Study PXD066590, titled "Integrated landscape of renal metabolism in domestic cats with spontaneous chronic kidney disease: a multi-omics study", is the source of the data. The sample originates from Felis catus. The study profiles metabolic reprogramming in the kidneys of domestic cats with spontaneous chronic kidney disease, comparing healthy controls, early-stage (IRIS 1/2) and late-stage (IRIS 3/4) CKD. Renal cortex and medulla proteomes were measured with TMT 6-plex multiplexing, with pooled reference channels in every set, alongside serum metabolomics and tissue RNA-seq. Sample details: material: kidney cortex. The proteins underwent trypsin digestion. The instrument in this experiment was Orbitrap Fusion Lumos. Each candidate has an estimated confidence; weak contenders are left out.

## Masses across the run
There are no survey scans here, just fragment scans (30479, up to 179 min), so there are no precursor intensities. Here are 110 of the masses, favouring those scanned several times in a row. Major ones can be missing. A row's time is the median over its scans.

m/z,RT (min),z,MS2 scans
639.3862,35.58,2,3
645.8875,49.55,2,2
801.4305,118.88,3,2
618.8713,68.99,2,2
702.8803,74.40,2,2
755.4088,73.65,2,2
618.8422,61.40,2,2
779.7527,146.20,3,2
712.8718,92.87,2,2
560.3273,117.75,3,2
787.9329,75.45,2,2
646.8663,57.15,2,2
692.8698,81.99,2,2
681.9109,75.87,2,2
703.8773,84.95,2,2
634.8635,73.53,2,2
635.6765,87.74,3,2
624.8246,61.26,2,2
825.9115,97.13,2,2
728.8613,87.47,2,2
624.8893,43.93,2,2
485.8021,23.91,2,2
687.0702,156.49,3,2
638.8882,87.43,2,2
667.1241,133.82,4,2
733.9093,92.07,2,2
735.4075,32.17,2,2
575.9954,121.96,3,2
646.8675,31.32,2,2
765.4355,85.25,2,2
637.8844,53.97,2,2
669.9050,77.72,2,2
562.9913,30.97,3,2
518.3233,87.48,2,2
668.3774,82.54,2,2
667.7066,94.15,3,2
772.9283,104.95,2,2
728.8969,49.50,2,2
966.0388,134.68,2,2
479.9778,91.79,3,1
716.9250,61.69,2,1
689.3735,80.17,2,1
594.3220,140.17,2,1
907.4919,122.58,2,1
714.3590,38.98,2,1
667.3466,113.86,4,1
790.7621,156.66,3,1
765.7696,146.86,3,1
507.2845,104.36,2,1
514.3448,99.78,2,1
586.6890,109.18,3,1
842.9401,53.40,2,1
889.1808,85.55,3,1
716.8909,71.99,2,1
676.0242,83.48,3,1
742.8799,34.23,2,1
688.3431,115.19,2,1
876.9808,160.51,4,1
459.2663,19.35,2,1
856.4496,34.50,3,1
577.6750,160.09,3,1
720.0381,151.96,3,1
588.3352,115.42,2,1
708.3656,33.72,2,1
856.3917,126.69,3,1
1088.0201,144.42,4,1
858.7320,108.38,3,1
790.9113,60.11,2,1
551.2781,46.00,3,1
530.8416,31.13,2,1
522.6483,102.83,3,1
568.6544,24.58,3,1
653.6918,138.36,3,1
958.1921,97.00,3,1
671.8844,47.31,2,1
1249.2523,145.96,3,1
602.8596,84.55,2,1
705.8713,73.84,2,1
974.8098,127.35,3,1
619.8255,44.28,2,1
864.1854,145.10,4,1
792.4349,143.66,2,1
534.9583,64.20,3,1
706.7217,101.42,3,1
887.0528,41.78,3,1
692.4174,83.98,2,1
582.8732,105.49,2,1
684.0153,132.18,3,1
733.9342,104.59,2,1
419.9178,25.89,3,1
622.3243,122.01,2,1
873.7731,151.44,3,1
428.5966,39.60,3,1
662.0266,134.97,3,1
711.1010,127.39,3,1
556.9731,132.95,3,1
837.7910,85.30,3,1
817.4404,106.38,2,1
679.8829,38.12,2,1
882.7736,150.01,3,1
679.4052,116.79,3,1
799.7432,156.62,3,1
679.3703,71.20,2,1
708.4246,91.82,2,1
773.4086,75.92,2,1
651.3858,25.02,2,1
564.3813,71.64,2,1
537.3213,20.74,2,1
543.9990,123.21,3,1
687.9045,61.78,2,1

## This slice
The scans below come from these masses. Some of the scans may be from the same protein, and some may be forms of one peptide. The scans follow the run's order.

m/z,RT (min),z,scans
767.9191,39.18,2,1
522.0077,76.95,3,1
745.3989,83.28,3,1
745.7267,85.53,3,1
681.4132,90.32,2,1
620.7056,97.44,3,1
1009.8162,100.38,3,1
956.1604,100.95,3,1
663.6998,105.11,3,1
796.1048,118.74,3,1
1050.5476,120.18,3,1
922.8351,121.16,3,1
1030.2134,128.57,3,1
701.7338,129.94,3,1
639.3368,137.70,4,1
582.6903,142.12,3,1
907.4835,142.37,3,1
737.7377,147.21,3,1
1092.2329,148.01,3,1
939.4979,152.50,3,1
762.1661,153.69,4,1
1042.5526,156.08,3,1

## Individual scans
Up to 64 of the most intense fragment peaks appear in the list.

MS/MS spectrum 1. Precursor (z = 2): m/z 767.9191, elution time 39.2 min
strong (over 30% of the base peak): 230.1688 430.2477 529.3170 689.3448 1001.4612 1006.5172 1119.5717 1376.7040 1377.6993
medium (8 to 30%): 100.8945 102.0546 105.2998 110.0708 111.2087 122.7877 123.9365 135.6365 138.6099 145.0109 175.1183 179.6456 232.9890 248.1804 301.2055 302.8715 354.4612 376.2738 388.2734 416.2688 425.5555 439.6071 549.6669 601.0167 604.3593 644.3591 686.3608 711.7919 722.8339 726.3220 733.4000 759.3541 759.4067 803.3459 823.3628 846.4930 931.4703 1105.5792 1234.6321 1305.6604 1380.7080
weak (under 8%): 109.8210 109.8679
Ranked matches: {"(+229.16)-AEVC(+57.02)IENNK(+229.16)": "99%"}
Protein: Calponin-homology (CH) domain-containing protein (FLNB, A0ABI7YC43)
Matched peaks: 102.0546 [immonium E]; 230.1688 [intact tag]; 301.2055 [b1]; 376.2738 [y1]; 430.2477 [b2]; 529.3170 [b3]; 604.3593 [y3]; 689.3448 [b4]; 733.4000 [y4]; 759.4067 [precursor-NH3^2]; 931.4703 [b6]; 1006.5172 [y6]; 1105.5792 [y7]; 1234.6321 [y8]

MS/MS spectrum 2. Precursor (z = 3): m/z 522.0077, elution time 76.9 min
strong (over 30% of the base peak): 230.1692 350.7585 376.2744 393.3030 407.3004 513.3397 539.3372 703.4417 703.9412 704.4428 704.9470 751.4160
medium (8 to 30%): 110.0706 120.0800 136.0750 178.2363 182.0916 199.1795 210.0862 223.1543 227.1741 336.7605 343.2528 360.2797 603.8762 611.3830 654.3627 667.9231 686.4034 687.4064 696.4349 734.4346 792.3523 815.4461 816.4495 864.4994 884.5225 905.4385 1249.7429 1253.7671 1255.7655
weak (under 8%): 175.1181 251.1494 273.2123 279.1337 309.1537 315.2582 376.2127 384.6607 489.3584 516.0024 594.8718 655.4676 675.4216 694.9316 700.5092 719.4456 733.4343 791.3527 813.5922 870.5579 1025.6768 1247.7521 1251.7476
Ranked matches: {"(+229.16)-LK(+229.16)LPDYK(+229.16)": "99%"}
Protein: NADH dehydrogenase [ubiquinone] 1 beta subcomplex subunit 3 (NDUFB3, A0ABI8A0X7)
Matched peaks: 136.0750 [immonium Y]; 230.1692 [intact tag]; 315.2582 [a1]; 343.2528 [b1]; 350.7585 [b2^2]; 376.2127 [y4^2]; 376.2744 [y1]; 407.3004 [b3^2]; 513.3397 [b5^2]; 516.0024 [precursor-H2O^3]; 539.3372 [y2]; 594.8718 [b6^2]; 611.3830 [y6^2]; 654.3627 [y3]; 700.5092 [b2]; 751.4160 [y4]; 813.5922 [b3]; 864.4994 [y5]; 1025.6768 [b5]

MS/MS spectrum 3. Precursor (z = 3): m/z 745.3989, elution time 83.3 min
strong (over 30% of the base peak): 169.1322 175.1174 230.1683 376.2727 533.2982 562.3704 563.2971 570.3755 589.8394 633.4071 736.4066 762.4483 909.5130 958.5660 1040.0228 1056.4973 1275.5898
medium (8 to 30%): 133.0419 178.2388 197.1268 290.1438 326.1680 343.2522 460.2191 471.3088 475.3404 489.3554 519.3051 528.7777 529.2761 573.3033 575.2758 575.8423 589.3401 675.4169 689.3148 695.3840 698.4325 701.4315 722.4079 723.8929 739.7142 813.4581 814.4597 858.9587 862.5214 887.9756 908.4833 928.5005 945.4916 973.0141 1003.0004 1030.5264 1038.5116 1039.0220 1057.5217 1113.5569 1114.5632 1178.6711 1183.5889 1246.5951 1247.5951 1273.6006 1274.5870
Ranked matches: {"(+229.16)-DDFTK(+229.16)IPNGVNGVEDR": "99%"}
Protein: Dihydropyrimidinase (DPYS, I4DDA6)
Matched peaks: 175.1174 [y1]; 230.1683 [intact tag]; 290.1438 [y2]; 460.2191 [b2]; 533.2982 [b5^2]; 575.2758 [y5]; 589.8394 [b6^2]; 689.3148 [y6]; 695.3840 [b8^2]; 723.8929 [b9^2]; 739.7142 [precursor-NH3^3]; 858.9587 [b12^2]; 887.9756 [y14^2]; 908.4833 [b13^2]; 945.4916 [y15^2]; 973.0141 [b14^2]; 1030.5264 [b15^2]; 1056.4973 [y10]; 1178.6711 [b6]

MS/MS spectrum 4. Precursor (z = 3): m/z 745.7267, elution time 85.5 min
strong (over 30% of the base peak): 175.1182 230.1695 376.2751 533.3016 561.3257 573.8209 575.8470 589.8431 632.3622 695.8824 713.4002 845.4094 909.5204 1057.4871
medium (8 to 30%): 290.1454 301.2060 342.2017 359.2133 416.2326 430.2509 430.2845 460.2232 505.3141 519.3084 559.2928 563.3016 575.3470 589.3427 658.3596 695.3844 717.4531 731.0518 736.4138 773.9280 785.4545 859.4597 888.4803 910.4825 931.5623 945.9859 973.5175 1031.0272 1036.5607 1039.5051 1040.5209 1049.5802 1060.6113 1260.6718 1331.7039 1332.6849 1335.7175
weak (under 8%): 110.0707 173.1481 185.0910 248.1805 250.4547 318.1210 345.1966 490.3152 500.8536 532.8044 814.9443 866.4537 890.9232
Relative to scan 3, the neutral mass is about 0.98 Da heavier. Recurring here: that scan's b2, b5^2, b6^2, y1 and y2. Moved by the same mass, divided by the ion's charge: scan 3's b8^2 to 695.8824, b12^2 to 859.4597, b14^2 to 973.5175, b15^2 to 1031.0272, y10 to 1057.4871.
Ranked matches: {"(+229.16)-DDFTK(+229.16)IPN(+0.98)GVNGVEDR": "99%"}
Protein: Dihydropyrimidinase (DPYS, I4DDA6)
Matched peaks: 175.1182 [y1]; 230.1695 [intact tag]; 290.1454 [y2]; 345.1966 [b1]; 460.2232 [b2]; 533.3016 [b5^2]; 589.8431 [b6^2]; 695.8824 [b8^2]; 773.9280 [b10^2]; 814.9443 [y13^2]; 845.4094 [y8]; 859.4597 [b12^2]; 888.4803 [y14^2]; 945.9859 [y15^2]; 973.5175 [b14^2]; 1031.0272 [b15^2]; 1057.4871 [y10]

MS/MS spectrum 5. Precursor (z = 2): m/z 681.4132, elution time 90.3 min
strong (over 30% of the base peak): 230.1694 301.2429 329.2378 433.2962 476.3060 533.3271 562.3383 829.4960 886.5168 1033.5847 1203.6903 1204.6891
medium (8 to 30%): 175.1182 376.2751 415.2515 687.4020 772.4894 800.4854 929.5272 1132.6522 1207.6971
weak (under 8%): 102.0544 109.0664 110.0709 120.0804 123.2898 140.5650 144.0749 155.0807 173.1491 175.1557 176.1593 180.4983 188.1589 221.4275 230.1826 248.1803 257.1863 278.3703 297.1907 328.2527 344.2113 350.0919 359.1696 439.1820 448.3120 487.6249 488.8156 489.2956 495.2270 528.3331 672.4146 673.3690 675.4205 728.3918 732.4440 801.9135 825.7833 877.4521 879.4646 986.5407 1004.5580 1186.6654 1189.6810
Ranked matches: {"(+229.16)-VFGPGIEGK(+229.16)": "99%"}
Protein: Calponin-homology (CH) domain-containing protein (FLNB, A0ABI7YC43)
Matched peaks: 102.0544 [immonium E]; 120.0804 [immonium F]; 155.0807 [int(GP)]; 230.1694 [intact tag]; 301.2429 [a1]; 329.2378 [b1]; 359.1696 [int(FGPG)]; 376.2751 [y1]; 415.2515 [y6^2]; 433.2962 [y2]; 448.3120 [a2]; 476.3060 [b2]; 533.3271 [b3]; 562.3383 [y3]; 675.4205 [y4]; 687.4020 [b5]; 732.4440 [y5]; 772.4894 [a6]; 800.4854 [b6]; 829.4960 [y6]; 886.5168 [y7]; 929.5272 [b7]; 986.5407 [b8]; 1033.5847 [y8]

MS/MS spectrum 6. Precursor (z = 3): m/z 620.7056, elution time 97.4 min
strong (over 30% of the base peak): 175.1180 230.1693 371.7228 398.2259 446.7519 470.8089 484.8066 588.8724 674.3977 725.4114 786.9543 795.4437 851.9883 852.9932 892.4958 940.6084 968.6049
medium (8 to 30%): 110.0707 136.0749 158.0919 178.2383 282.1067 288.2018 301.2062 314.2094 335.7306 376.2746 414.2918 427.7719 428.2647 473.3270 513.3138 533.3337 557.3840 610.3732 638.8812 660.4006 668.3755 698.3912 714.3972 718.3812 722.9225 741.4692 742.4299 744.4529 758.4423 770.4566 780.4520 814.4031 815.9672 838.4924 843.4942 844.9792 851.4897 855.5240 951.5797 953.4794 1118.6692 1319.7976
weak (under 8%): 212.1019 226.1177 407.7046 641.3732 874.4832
Ranked matches: {"(+229.16)-ALGRDLLPPGGAPAGLR": "99%"}
Protein: Dihydropyrimidinase (DPYS, I4DDA6)
Matched peaks: 158.0919 [y1-NH3]; 175.1180 [y1]; 212.1019 [int(PGG)]; 226.1177 [int(GAP)]; 230.1693 [intact tag]; 288.2018 [y2]; 301.2062 [b1]; 314.2094 [b4^2]; 371.7228 [b5^2]; 398.2259 [y9^2]; 414.2918 [b2]; 428.2647 [b6^2]; 446.7519 [y10^2]; 484.8066 [b7^2]; 513.3138 [y5]; 533.3337 [b8^2]; 610.3732 [b10^2]; 638.8812 [b11^2]; 641.3732 [y7]; 674.3977 [b12^2]; 698.3912 [y8]; 722.9225 [b13^2]; 725.4114 [b5-NH3]; 758.4423 [b14^2]; 780.4520 [y16^2]; 786.9543 [b15^2]; 795.4437 [y9]; 838.4924 [b6-NH3]; 843.4942 [b16^2]; 855.5240 [b6]; 892.4958 [y10]; 940.6084 [a7]; 951.5797 [b7-NH3]; 968.6049 [b7]; 1118.6692 [y12]

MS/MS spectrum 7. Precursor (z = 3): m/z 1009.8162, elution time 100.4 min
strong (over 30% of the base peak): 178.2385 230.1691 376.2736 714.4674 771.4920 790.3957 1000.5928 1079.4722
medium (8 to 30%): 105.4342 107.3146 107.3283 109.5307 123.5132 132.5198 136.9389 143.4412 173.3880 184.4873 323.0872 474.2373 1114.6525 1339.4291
Ranked matches: no confident match

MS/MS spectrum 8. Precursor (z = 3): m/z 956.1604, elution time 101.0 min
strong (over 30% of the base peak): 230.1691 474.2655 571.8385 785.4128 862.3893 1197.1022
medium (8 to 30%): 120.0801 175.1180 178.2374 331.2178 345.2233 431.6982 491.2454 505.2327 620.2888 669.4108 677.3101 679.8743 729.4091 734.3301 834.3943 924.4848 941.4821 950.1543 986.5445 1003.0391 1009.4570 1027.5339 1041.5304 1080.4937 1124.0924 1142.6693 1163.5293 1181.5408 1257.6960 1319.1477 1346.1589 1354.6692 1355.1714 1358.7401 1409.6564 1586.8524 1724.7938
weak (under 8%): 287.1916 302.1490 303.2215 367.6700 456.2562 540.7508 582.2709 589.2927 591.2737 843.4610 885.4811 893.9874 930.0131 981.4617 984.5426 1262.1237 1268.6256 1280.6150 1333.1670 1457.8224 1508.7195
Ranked matches: {"(+229.16)-TC(+57.02)EGGQFATVEVTDK(+229.16)PVDEGLR": "99%"}
Protein: Heme-binding protein 1 (HEBP1, A0ABI7ZAY5)
Matched peaks: 120.0801 [immonium F]; 175.1180 [y1]; 230.1691 [intact tag]; 303.2215 [a1]; 331.2178 [b1]; 345.2233 [y3]; 456.2562 [y4-H2O]; 474.2655 [y4]; 491.2454 [b2]; 571.8385 [y8^2]; 589.2927 [y5]; 620.2888 [b3]; 669.4108 [int(DK(+229.16)PV)]; 677.3101 [b4]; 679.8743 [y10^2]; 729.4091 [y11^2]; 734.3301 [b5]; 785.4128 [y7]; 834.3943 [a6]; 843.4610 [y13^2]; 862.3893 [b6]; 885.4811 [y14-NH3^2]; 893.9874 [y14^2]; 950.1543 [precursor-H2O^3]; 981.4617 [a7]; 1003.0391 [y16^2]; 1009.4570 [b7]; 1041.5304 [b15^2]; 1080.4937 [b8]; 1124.0924 [y19^2]; 1142.6693 [y8]; 1163.5293 [b9-H2O]; 1181.5408 [b9]; 1197.1022 [b18^2]; 1257.6960 [y9]; 1268.6256 [y21^2]; 1280.6150 [b10]; 1358.7401 [y10]; 1409.6564 [b11]; 1457.8224 [y11]; 1508.7195 [b12]; 1586.8524 [y12]; 1724.7938 [b14]

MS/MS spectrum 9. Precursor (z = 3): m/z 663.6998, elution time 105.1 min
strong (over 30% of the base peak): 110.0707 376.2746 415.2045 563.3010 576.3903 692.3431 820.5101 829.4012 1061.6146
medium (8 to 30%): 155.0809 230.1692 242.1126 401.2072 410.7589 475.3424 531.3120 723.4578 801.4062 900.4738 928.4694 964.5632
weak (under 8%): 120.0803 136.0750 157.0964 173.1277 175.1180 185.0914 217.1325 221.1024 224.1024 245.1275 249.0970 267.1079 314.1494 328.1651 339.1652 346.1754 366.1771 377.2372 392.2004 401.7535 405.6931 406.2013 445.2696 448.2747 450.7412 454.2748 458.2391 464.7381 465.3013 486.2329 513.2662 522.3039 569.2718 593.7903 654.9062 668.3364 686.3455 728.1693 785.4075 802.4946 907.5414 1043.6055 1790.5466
Ranked matches: {"(+229.16)-FADEHVPGSPFTVK(+229.16)": "99%"}
Protein: Calponin-homology (CH) domain-containing protein (FLNB, A0ABI7YC43)
Matched peaks: 110.0707 [immonium H]; 120.0803 [immonium F]; 155.0809 [int(PG)]; 157.0964 [int(SP-CO)]; 185.0914 [int(SP)]; 217.1325 [int(PF-CO)]; 224.1024 [int(PGS-H2O)]; 230.1692 [intact tag]; 242.1126 [int(PGS)]; 245.1275 [int(PF)]; 249.0970 [int(EH-H2O)]; 267.1079 [int(EH)]; 328.1651 [int(PFT-H2O)]; 339.1652 [int(PGSP)]; 346.1754 [int(PFT)]; 366.1771 [int(EHV)]; 376.2746 [y1]; 377.2372 [b1]; 401.7535 [y5-H2O^2]; 406.2013 [b5-H2O^2]; 410.7589 [y5^2]; 415.2045 [b5^2]; 445.2696 [y6-H2O^2]; 448.2747 [b2]; 454.2748 [y6^2]; 464.7381 [b6^2]; 475.3424 [y2]; 486.2329 [int(PGSPF)]; 513.2662 [b7^2]; 522.3039 [y8-H2O^2]; 531.3120 [y8^2]; 563.3010 [b3]; 576.3903 [y3]; 692.3431 [b4]; 723.4578 [y4]; 801.4062 [a5]; 802.4946 [y5-H2O]; 820.5101 [y5]; 829.4012 [b5]; 900.4738 [a6]; 907.5414 [y6]; 928.4694 [b6]; 964.5632 [y7]; 1043.6055 [y8-H2O]; 1061.6146 [y8]

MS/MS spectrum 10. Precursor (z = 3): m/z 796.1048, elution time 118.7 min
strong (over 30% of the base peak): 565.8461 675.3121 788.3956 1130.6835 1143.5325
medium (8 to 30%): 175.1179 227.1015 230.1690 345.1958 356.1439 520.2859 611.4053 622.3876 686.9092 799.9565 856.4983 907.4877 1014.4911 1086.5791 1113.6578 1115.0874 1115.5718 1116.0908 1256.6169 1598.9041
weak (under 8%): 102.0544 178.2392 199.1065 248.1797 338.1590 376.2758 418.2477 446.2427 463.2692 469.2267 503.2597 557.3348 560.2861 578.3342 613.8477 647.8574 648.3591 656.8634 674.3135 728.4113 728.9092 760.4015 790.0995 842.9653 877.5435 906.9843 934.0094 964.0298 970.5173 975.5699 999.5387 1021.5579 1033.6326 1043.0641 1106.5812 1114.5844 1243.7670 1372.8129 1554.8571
Ranked matches: {"(+229.16)-DTNDLPEELPGVK(+229.16)PFTR": "99%"}
Protein: Methylmalonyl-CoA mutase, mitochondrial (MMUT, A0ABI7YG47)
Matched peaks: 102.0544 [immonium E]; 175.1179 [y1]; 199.1065 [int(PE-CO)]; 227.1015 [int(PE)]; 230.1690 [intact tag]; 345.1958 [b1]; 356.1439 [int(PEE)]; 418.2477 [a2]; 446.2427 [b2]; 469.2267 [int(LPEE)]; 503.2597 [y4-NH3]; 520.2859 [y4]; 557.3348 [y8-NH3^2]; 560.2861 [b3]; 565.8461 [y8^2]; 611.4053 [int(PGVK(+229.16))]; 622.3876 [y9^2]; 675.3121 [b4]; 686.9092 [y10^2]; 760.4015 [a5]; 788.3956 [b5]; 790.0995 [precursor-H2O^3]; 799.9565 [y12^2]; 856.4983 [y13^2]; 877.5435 [y5]; 934.0094 [b13^2]; 1014.4911 [b7]; 1021.5579 [y16^2]; 1033.6326 [y7]; 1113.6578 [y8-NH3]; 1130.6835 [y8]; 1143.5325 [b8]; 1243.7670 [y9]; 1256.6169 [b9]; 1372.8129 [y10]; 1598.9041 [y12]

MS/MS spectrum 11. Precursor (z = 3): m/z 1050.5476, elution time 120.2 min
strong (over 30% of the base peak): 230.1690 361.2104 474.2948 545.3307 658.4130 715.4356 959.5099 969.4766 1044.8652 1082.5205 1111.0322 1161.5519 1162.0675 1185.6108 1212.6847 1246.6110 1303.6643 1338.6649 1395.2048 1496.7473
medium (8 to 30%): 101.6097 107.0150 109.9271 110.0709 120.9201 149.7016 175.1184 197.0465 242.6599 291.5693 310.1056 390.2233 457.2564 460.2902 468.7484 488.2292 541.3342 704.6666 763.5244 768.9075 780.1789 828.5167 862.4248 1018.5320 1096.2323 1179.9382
Ranked matches: {"(+229.16)-MLALGITGPEGHELC(+57.02)RPEAVEAEATLR": "99%"}
Protein: Dihydropyrimidinase (DPYS, I4DDA6)
Matched peaks: 110.0709 [immonium H]; 175.1184 [y1]; 230.1690 [intact tag]; 361.2104 [b1]; 460.2902 [y4]; 474.2948 [b2]; 545.3307 [b3]; 658.4130 [b4]; 715.4356 [b5]; 828.5167 [b6]; 959.5099 [y9]; 969.4766 [y17^2]; 1044.8652 [precursor-NH3^3]; 1082.5205 [y19^2]; 1111.0322 [y20^2]; 1161.5519 [y21^2]; 1185.6108 [y11]; 1212.6847 [b10]; 1246.6110 [y23^2]; 1338.6649 [y25^2]; 1395.2048 [y26^2]

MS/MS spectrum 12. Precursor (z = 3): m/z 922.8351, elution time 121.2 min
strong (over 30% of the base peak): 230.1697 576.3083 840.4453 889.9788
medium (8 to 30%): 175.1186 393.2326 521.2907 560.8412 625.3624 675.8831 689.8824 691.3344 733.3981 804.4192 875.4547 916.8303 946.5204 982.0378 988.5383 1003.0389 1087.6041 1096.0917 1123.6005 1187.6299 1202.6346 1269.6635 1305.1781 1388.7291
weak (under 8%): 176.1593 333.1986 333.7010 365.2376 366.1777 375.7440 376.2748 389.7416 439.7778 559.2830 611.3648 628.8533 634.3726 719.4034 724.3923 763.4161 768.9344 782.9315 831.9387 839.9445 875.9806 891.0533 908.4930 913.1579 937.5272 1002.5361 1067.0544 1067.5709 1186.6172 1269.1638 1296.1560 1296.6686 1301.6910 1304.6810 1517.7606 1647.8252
Ranked matches: {"(+229.16)-YQLEK(+229.16)EESVDVLAIDNTSVR": "99%"}
Protein: Methylmalonyl-CoA mutase, mitochondrial (MMUT, A0ABI7YG47)
Matched peaks: 175.1186 [y1]; 230.1697 [intact tag]; 365.2376 [a1]; 393.2326 [b1]; 521.2907 [b2]; 559.2830 [y5-NH3]; 560.8412 [b5^2]; 576.3083 [y5]; 625.3624 [b6^2]; 634.3726 [b3]; 689.8824 [b7^2]; 691.3344 [y6]; 724.3923 [b8-H2O^2]; 733.3981 [b8^2]; 763.4161 [b4]; 782.9315 [b9^2]; 804.4192 [y7]; 831.9387 [b10-NH3^2]; 840.4453 [b10^2]; 875.4547 [y8]; 889.9788 [b11^2]; 916.8303 [precursor-H2O^3]; 946.5204 [b12^2]; 982.0378 [b13^2]; 988.5383 [y9]; 1002.5361 [y16^2]; 1003.0389 [y16^2 isotope]; 1067.0544 [y17^2]; 1087.6041 [y10]; 1096.0917 [b15^2]; 1123.6005 [y18^2]; 1187.6299 [y19^2]; 1202.6346 [y11]; 1301.6910 [y12]; 1388.7291 [y13]; 1517.7606 [y14]

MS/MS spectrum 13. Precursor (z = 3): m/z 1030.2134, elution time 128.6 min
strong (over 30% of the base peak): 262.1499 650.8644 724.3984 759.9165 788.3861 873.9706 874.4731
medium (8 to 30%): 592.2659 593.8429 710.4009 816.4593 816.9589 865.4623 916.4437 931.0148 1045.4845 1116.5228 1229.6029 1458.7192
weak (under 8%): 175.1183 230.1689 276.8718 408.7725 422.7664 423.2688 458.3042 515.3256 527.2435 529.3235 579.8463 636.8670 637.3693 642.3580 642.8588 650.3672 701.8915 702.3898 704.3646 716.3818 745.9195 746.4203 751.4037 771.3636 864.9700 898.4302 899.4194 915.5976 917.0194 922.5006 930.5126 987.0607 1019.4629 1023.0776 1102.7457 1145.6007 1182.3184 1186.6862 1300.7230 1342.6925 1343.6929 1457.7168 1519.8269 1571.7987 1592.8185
Ranked matches: {"(+229.16)-QK(+229.16)EVNENFAIDLIAEQPVSGADSR": "99%"}
Protein: NADH dehydrogenase [ubiquinone] iron-sulfur protein 6, mitochondrial (NDUFS6, A0ABI7VNU6)
Matched peaks: 175.1183 [y1]; 230.1689 [intact tag]; 262.1499 [y2]; 422.7664 [b3^2]; 527.2435 [int(PVSGAD)]; 529.3235 [b5^2]; 592.2659 [y6]; 593.8429 [b6^2]; 650.8644 [b7^2]; 724.3984 [b8^2]; 751.4037 [b9-NH3^2]; 759.9165 [b9^2]; 771.3636 [y8-NH3]; 788.3861 [y8]; 816.4593 [b10^2]; 816.9589 [b10^2 isotope]; 864.9700 [b11-H2O^2]; 865.4623 [b11-NH3^2]; 873.9706 [b11^2]; 874.4731 [b11^2 isotope]; 898.4302 [y9-H2O]; 899.4194 [y9-NH3]; 916.4437 [y9]; 930.5126 [b12^2]; 987.0607 [b13^2]; 1045.4845 [y10]; 1116.5228 [y11]; 1186.6862 [b6]; 1229.6029 [y12]; 1300.7230 [b7]; 1342.6925 [y13]; 1457.7168 [y14]; 1458.7192 [y14 isotope]

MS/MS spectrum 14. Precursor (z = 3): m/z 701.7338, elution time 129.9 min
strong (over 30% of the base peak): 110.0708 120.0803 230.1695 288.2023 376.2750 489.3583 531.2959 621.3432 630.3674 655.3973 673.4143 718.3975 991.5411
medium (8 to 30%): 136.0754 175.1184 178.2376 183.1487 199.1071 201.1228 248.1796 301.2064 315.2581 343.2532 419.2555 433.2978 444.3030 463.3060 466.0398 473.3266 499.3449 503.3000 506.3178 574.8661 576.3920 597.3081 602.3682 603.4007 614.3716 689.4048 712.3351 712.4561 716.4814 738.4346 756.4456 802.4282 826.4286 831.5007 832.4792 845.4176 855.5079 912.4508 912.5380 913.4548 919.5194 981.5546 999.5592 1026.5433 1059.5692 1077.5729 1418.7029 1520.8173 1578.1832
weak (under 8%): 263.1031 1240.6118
Ranked matches: {"(+229.16)-APSVATVGSIC(+57.02)DLNLK(+229.16)": "99%"}
Protein: Calponin-homology (CH) domain-containing protein (FLNB, A0ABI7YC43)
Matched peaks: 230.1695 [intact tag]; 301.2064 [b1]; 376.2750 [y1]; 489.3583 [y2]; 603.4007 [y3]; 655.3973 [b5]; 716.4814 [y4]; 738.4346 [b6-H2O]; 756.4456 [b6]; 831.5007 [y5]; 855.5079 [b7]; 912.5380 [b8]; 981.5546 [b9-H2O]; 991.5411 [y6]; 999.5592 [b9]

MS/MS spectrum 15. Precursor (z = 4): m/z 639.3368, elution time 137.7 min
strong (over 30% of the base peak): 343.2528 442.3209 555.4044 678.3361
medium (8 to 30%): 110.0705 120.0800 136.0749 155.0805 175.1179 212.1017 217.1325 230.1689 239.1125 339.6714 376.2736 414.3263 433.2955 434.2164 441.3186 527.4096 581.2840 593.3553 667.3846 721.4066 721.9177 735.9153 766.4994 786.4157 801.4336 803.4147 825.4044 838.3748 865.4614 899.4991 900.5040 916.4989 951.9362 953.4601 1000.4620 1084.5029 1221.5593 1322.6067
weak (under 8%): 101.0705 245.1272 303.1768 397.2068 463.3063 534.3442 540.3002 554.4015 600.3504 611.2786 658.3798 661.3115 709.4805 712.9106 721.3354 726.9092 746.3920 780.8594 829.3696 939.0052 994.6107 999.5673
Ranked matches: {"(+229.16)-LVLPGGIDTHTHMQFPFMGAR": "99%"}
Protein: Dihydropyrimidinase (DPYS, I4DDA6)
Matched peaks: 101.0705 [immonium Q]; 110.0705 [immonium H]; 120.0800 [immonium F]; 155.0805 [int(PG)]; 175.1179 [y1]; 212.1017 [int(PGG)]; 217.1325 [int(FP-CO)]; 230.1689 [intact tag]; 239.1125 [int(TH)]; 245.1272 [int(FP)]; 303.1768 [y3]; 339.6714 [y6^2]; 343.2528 [b1]; 414.3263 [a2]; 434.2164 [y4]; 442.3209 [b2]; 527.4096 [a3]; 555.4044 [b3]; 581.2840 [y5]; 611.2786 [y10^2]; 658.3798 [b11-H2O^2]; 661.3115 [y6-NH3]; 667.3846 [b11^2]; 678.3361 [y6]; 709.4805 [b5]; 721.3354 [y12-H2O^2]; 726.9092 [b12-H2O^2]; 735.9153 [b12^2]; 766.4994 [b6]; 780.8594 [y13^2]; 801.4336 [b13^2]; 825.4044 [y7]; 829.3696 [y14-H2O^2]; 838.3748 [y14^2]; 865.4614 [b14^2]; 939.0052 [b15^2]; 951.9362 [y17^2]; 953.4601 [y8]; 994.6107 [b8]; 1000.4620 [y18^2]; 1084.5029 [y9]; 1221.5593 [y10]; 1322.6067 [y11]

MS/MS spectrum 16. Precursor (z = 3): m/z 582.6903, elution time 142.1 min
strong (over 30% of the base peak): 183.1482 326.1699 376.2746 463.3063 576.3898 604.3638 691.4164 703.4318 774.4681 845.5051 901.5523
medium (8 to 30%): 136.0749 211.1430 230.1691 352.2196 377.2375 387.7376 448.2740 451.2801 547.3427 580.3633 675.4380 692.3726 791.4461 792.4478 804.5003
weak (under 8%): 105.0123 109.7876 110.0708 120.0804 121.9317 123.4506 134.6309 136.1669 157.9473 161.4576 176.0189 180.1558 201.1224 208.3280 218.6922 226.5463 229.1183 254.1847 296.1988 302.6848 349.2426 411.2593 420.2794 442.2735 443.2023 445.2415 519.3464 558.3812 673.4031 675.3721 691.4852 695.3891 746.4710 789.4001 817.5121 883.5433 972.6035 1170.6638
Ranked matches: {"(+229.16)-FAVGVAAPLDLSK(+229.16)": "99%"}
Protein: Calponin-homology (CH) domain-containing protein (FLNB, A0ABI7YC43)
Matched peaks: 120.0804 [immonium F]; 183.1482 [int(PL-CO)]; 201.1224 [int(LS)]; 211.1430 [int(PL)]; 229.1183 [int(LD)]; 230.1691 [intact tag]; 326.1699 [int(PLD)]; 349.2426 [a1]; 376.2746 [y1]; 377.2375 [b1]; 420.2794 [a2]; 442.2735 [y6-H2O^2]; 448.2740 [b2]; 451.2801 [y6^2]; 463.3063 [y2]; 519.3464 [a3]; 547.3427 [b3]; 558.3812 [y3-H2O]; 576.3898 [y3]; 604.3638 [b4]; 673.4031 [y4-H2O]; 675.4380 [a5]; 691.4164 [y4]; 703.4318 [b5]; 746.4710 [a6]; 774.4681 [b6]; 804.5003 [y5]; 817.5121 [a7]; 845.5051 [b7]; 883.5433 [y6-H2O]; 901.5523 [y6]; 1170.6638 [b10]

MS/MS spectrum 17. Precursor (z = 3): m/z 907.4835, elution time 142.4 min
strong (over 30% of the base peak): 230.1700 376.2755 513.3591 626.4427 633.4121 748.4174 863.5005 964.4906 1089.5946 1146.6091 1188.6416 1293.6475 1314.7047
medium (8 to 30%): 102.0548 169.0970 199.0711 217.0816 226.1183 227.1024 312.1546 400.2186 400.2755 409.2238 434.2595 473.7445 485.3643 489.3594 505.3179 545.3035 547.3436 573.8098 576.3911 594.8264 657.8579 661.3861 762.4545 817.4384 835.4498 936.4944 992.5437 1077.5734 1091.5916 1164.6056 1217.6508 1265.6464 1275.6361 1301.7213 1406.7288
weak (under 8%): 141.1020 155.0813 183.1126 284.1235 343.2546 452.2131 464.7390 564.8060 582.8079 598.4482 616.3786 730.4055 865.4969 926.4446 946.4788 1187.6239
Ranked matches: {"(+229.16)-GFLNSSELSELPAGPETEGSLK(+229.16)": "99%"}
Protein: Elongation factor Ts, mitochondrial (TSFM, A0ABI7X906)
Matched peaks: 102.0548 [immonium E]; 141.1020 [int(PA-CO)]; 155.0813 [int(GP)]; 169.0970 [int(PA)]; 199.0711 [int(SE-H2O)]; 217.0816 [int(SE)]; 226.1183 [int(PAG)]; 227.1024 [int(PE)]; 230.1700 [intact tag]; 284.1235 [int(GPE)]; 376.2755 [y1]; 434.2595 [b2]; 452.2131 [int(PAGPE)]; 489.3594 [y2]; 545.3035 [y8^2]; 547.3436 [b3]; 564.8060 [y9-H2O^2]; 573.8098 [y9^2]; 576.3911 [y3]; 633.4121 [y4]; 657.8579 [y11^2]; 661.3861 [b4]; 730.4055 [b5-H2O]; 748.4174 [b5]; 762.4545 [y5]; 817.4384 [b6-H2O]; 835.4498 [b6]; 863.5005 [y6]; 936.4944 [a7]; 946.4788 [b7-H2O]; 964.4906 [b7]; 992.5437 [y7]; 1077.5734 [b8]; 1089.5946 [y8]; 1146.6091 [y9]; 1164.6056 [b9]; 1217.6508 [y10]; 1265.6464 [a10]; 1275.6361 [b10-H2O]; 1293.6475 [b10]; 1314.7047 [y11]; 1406.7288 [b11]

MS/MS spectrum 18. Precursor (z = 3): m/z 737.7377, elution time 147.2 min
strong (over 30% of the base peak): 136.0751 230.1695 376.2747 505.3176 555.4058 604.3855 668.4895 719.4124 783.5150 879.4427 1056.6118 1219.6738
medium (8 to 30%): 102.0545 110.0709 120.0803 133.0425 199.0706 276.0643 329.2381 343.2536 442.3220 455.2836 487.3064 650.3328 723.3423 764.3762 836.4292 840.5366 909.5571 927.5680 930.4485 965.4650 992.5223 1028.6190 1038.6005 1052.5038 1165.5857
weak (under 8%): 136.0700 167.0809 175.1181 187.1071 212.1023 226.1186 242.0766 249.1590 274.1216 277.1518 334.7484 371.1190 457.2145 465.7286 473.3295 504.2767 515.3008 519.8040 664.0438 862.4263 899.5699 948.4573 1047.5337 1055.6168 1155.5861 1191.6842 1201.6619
Ranked matches: {"(+229.16)-VILLDGSEYIC(+57.02)DVEK(+229.16)": "99%"}
Protein: FERM domain-containing protein (EPB41L3, A0ABI7W948)
Matched peaks: 102.0545 [immonium E]; 133.0425 [immonium C(cam)]; 136.0751 [immonium Y]; 230.1695 [intact tag]; 249.1590 [int(YI-CO)]; 274.1216 [int(IC(+57.02))]; 276.0643 [int(C(+57.02)D)]; 277.1518 [int(YI)]; 329.2381 [b1]; 376.2747 [y1]; 442.3220 [b2]; 455.2836 [int(ILLD)]; 487.3064 [y2-H2O]; 505.3176 [y2]; 555.4058 [b3]; 604.3855 [y3]; 668.4895 [b4]; 719.4124 [y4]; 783.5150 [b5]; 840.5366 [b6]; 879.4427 [y5]; 899.5699 [a7]; 909.5571 [b7-H2O]; 927.5680 [b7]; 992.5223 [y6]; 1028.6190 [a8]; 1038.6005 [b8-H2O]; 1056.6118 [b8]; 1155.5861 [y7]; 1191.6842 [a9]; 1201.6619 [b9-H2O]; 1219.6738 [b9]

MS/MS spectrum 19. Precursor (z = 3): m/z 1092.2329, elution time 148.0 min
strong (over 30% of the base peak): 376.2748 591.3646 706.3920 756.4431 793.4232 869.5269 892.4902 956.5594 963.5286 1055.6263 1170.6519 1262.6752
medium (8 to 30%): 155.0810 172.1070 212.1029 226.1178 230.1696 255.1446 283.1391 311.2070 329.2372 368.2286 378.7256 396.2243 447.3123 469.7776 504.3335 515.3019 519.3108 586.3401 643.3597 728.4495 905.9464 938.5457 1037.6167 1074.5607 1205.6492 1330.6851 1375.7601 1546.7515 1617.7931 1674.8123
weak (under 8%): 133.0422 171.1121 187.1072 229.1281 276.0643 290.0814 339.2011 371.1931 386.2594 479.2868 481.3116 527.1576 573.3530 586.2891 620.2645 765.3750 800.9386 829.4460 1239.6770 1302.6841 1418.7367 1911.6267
Ranked matches: {"(+229.16)-VGEAGLLSVDC(+57.02)SEAGPGALGLEAVSDSGAK(+229.16)": "99%"}
Protein: Calponin-homology (CH) domain-containing protein (FLNB, A0ABI7YC43)
Matched peaks: 133.0422 [immonium C(cam)]; 155.0810 [int(GP)]; 171.1121 [int(GL)]; 187.1072 [int(SV)]; 212.1029 [int(GPG)]; 226.1178 [int(AGP)]; 230.1696 [intact tag]; 276.0643 [int(DC(+57.02))]; 283.1391 [int(AGPG)]; 329.2372 [b1]; 339.2011 [int(PGAL)]; 371.1931 [int(EAGL)]; 376.2748 [y1]; 386.2594 [b2]; 396.2243 [int(PGALG)]; 447.3123 [y2]; 504.3335 [y3]; 515.3019 [b3]; 573.3530 [y4-H2O]; 586.3401 [b4]; 591.3646 [y4]; 643.3597 [b5]; 706.3920 [y5]; 728.4495 [a6]; 756.4431 [b6]; 793.4232 [y6]; 800.9386 [y15^2]; 829.4460 [y16^2]; 869.5269 [b7]; 892.4902 [y7]; 938.5457 [b8-H2O]; 956.5594 [b8]; 963.5286 [y8]; 1037.6167 [b9-H2O]; 1055.6263 [b9]; 1074.5607 [y9-H2O]; 1170.6519 [b10]; 1205.6492 [y10]; 1262.6752 [y11]; 1302.6841 [a11]; 1330.6851 [b11]; 1375.7601 [y12]; 1546.7515 [b13]; 1617.7931 [b14]; 1674.8123 [b15]

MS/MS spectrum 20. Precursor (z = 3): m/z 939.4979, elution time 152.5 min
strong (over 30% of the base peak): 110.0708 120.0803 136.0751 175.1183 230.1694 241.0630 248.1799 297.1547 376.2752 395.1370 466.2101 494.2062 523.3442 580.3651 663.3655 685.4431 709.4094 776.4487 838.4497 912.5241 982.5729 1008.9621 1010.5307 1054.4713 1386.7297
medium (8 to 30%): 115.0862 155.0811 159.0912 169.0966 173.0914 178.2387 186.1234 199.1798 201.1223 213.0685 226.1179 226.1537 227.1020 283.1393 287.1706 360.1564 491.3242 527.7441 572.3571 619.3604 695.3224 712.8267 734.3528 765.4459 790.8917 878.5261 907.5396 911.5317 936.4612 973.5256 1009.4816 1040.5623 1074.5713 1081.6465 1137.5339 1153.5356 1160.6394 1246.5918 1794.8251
Ranked matches: {"GSGIPFQHGQPFDVLLIATEEGFK(+229.16)": "90%"}
Protein: Galectin (A0ABI8AAP9)
Matched peaks: 110.0708 [immonium H]; 120.0803 [immonium F]; 230.1694 [intact tag]; 283.1393 [int(GQP)]; 297.1547 [b4-H2O]; 360.1564 [int(PFD)]; 376.2752 [y1]; 523.3442 [y2]; 580.3651 [y3]; 695.3224 [int(PFQHGQ)]; 709.4094 [y4]; 734.3528 [b14^2]; 790.8917 [b15^2]; 838.4497 [y5]; 1009.4816 [b10]; 1010.5307 [y7]

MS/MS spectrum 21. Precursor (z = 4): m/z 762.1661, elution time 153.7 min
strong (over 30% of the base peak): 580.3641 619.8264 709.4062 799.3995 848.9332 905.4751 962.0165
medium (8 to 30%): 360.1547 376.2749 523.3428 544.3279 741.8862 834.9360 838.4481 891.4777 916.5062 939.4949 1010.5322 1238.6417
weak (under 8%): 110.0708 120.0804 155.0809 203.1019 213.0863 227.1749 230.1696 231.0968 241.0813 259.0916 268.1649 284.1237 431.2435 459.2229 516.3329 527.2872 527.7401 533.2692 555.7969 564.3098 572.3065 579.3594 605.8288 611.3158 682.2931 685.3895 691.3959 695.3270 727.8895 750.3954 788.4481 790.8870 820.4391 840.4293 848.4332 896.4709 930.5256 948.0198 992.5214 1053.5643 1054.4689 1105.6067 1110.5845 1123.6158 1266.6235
Compared with scan 20, the neutral mass is about 229.16 Da heavier. Shared peaks include that scan's y1, y2, y3, y4, y5 and y7. Moved by the same mass, divided by the ion's charge: that scan's b10 to 1238.6417, b14^2 to 848.9332, b15^2 to 905.4751.
Ranked matches: {"(+229.16)-GSGIPFQHGQPFDVLLIATEEGFK(+229.16)": "99%"}
Protein: Galectin (A0ABI8AAP9)
Matched peaks: 110.0708 [immonium H]; 120.0804 [immonium F]; 203.1019 [int(TE-CO)]; 213.0863 [int(TE-H2O)]; 227.1749 [int(LL)]; 230.1696 [intact tag]; 231.0968 [int(TE)]; 241.0813 [int(EE-H2O)]; 259.0916 [int(EE)]; 268.1649 [int(GIP)]; 360.1547 [int(PFD)]; 376.2749 [y1]; 431.2435 [b3]; 459.2229 [int(PFDV)]; 516.3329 [a4]; 523.3428 [y2]; 527.2872 [b8^2]; 544.3279 [b4]; 555.7969 [b9^2]; 572.3065 [int(PFDVL)]; 580.3641 [y3]; 611.3158 [b10-NH3^2]; 619.8264 [b10^2]; 685.3895 [int(PFDVLL)]; 691.3959 [y4-H2O]; 695.3270 [int(PFQHGQ)]; 709.4062 [y4]; 741.8862 [b12^2]; 788.4481 [b6]; 790.8870 [b13-NH3^2]; 799.3995 [b13^2]; 820.4391 [y5-H2O]; 838.4481 [y5]; 848.9332 [b14^2]; 891.4777 [y22^3]; 896.4709 [b15-H2O^2]; 905.4751 [b15^2]; 916.5062 [b7]; 939.4949 [y6]; 962.0165 [b16^2]; 992.5214 [y7-H2O]; 1010.5322 [y7]; 1053.5643 [b8]; 1105.6067 [y8-H2O]; 1110.5845 [b9]; 1123.6158 [y8]; 1238.6417 [b10]

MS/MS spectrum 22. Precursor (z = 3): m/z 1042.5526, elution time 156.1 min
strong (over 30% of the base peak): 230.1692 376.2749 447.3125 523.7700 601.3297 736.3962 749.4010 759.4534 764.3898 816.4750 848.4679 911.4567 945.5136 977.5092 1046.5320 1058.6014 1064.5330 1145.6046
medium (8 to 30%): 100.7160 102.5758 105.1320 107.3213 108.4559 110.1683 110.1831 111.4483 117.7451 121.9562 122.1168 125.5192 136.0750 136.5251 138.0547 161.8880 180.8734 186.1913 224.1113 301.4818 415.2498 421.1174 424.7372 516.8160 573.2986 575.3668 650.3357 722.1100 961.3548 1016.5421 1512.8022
Ranked matches: {"(+229.16)-SADFVVESVGSEVGSLGFAIEGPSQAK(+229.16)": "90%"}
Protein: Calponin-homology (CH) domain-containing protein (FLNB, A0ABI7YC43)
Matched peaks: 230.1692 [intact tag]; 376.2749 [y1]; 447.3125 [y2]; 575.3668 [y3]; 650.3357 [b4]; 749.4010 [b5]; 759.4534 [y5]; 816.4750 [y6]; 848.4679 [b6]; 945.5136 [y7]; 977.5092 [b7]; 1046.5320 [b8-H2O]; 1058.6014 [y8]; 1064.5330 [b8]; 1145.6046 [b9-H2O]

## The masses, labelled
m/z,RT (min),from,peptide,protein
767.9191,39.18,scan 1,(+229.16)-AEVC(+57.02)IENNK(+229.16),FLNB
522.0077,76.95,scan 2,(+229.16)-LK(+229.16)LPDYK(+229.16),NDUFB3
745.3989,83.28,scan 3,(+229.16)-DDFTK(+229.16)IPNGVNGVEDR,DPYS
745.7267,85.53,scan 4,(+229.16)-DDFTK(+229.16)IPN(+0.98)GVNGVEDR,DPYS
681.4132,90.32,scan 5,(+229.16)-VFGPGIEGK(+229.16),FLNB
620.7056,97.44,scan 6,(+229.16)-ALGRDLLPPGGAPAGLR,DPYS
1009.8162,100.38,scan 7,no label,-
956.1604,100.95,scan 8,(+229.16)-TC(+57.02)EGGQFATVEVTDK(+229.16)PVDEGLR,HEBP1
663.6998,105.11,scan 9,(+229.16)-FADEHVPGSPFTVK(+229.16),FLNB
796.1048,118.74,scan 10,(+229.16)-DTNDLPEELPGVK(+229.16)PFTR,MMUT
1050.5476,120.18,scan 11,(+229.16)-MLALGITGPEGHELC(+57.02)RPEAVEAEATLR,DPYS
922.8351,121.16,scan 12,(+229.16)-YQLEK(+229.16)EESVDVLAIDNTSVR,MMUT
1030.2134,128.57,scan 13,(+229.16)-QK(+229.16)EVNENFAIDLIAEQPVSGADSR,NDUFS6
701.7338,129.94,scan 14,(+229.16)-APSVATVGSIC(+57.02)DLNLK(+229.16),FLNB
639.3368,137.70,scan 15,(+229.16)-LVLPGGIDTHTHMQFPFMGAR,DPYS
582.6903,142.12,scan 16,(+229.16)-FAVGVAAPLDLSK(+229.16),FLNB
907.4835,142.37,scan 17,(+229.16)-GFLNSSELSELPAGPETEGSLK(+229.16),TSFM
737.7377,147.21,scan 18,(+229.16)-VILLDGSEYIC(+57.02)DVEK(+229.16),EPB41L3
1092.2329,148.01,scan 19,(+229.16)-VGEAGLLSVDC(+57.02)SEAGPGALGLEAVSDSGAK(+229.16),FLNB
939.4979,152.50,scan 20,GSGIPFQHGQPFDVLLIATEEGFK(+229.16),Galectin (A0ABI8AAP9)
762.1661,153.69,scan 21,(+229.16)-GSGIPFQHGQPFDVLLIATEEGFK(+229.16),Galectin (A0ABI8AAP9)
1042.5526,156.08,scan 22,(+229.16)-SADFVVESVGSEVGSLGFAIEGPSQAK(+229.16),FLNB

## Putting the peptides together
- Scans 1, 5, 9, 14, 16, 19 and 22: 7 peptides of Calponin-homology (CH) domain-containing protein (FLNB, A0ABI7YC43). These scans cover residues 567-593, 934-946, 1148-1186, 1233-1241, 2106-2119 and 2136-2151 of its 2633 residues.
- Scans 3, 4, 6, 11 and 15: 4 peptides of Dihydropyrimidinase (DPYS, I4DDA6). These scans cover residues 34-50, 58-78, 206-232 and 340-355 of its 519 residues.
- Scans 10 and 12: 2 peptides of Methylmalonyl-CoA mutase, mitochondrial (MMUT, A0ABI7YG47). These scans cover residues 77-93 and 492-511 of its 769 residues.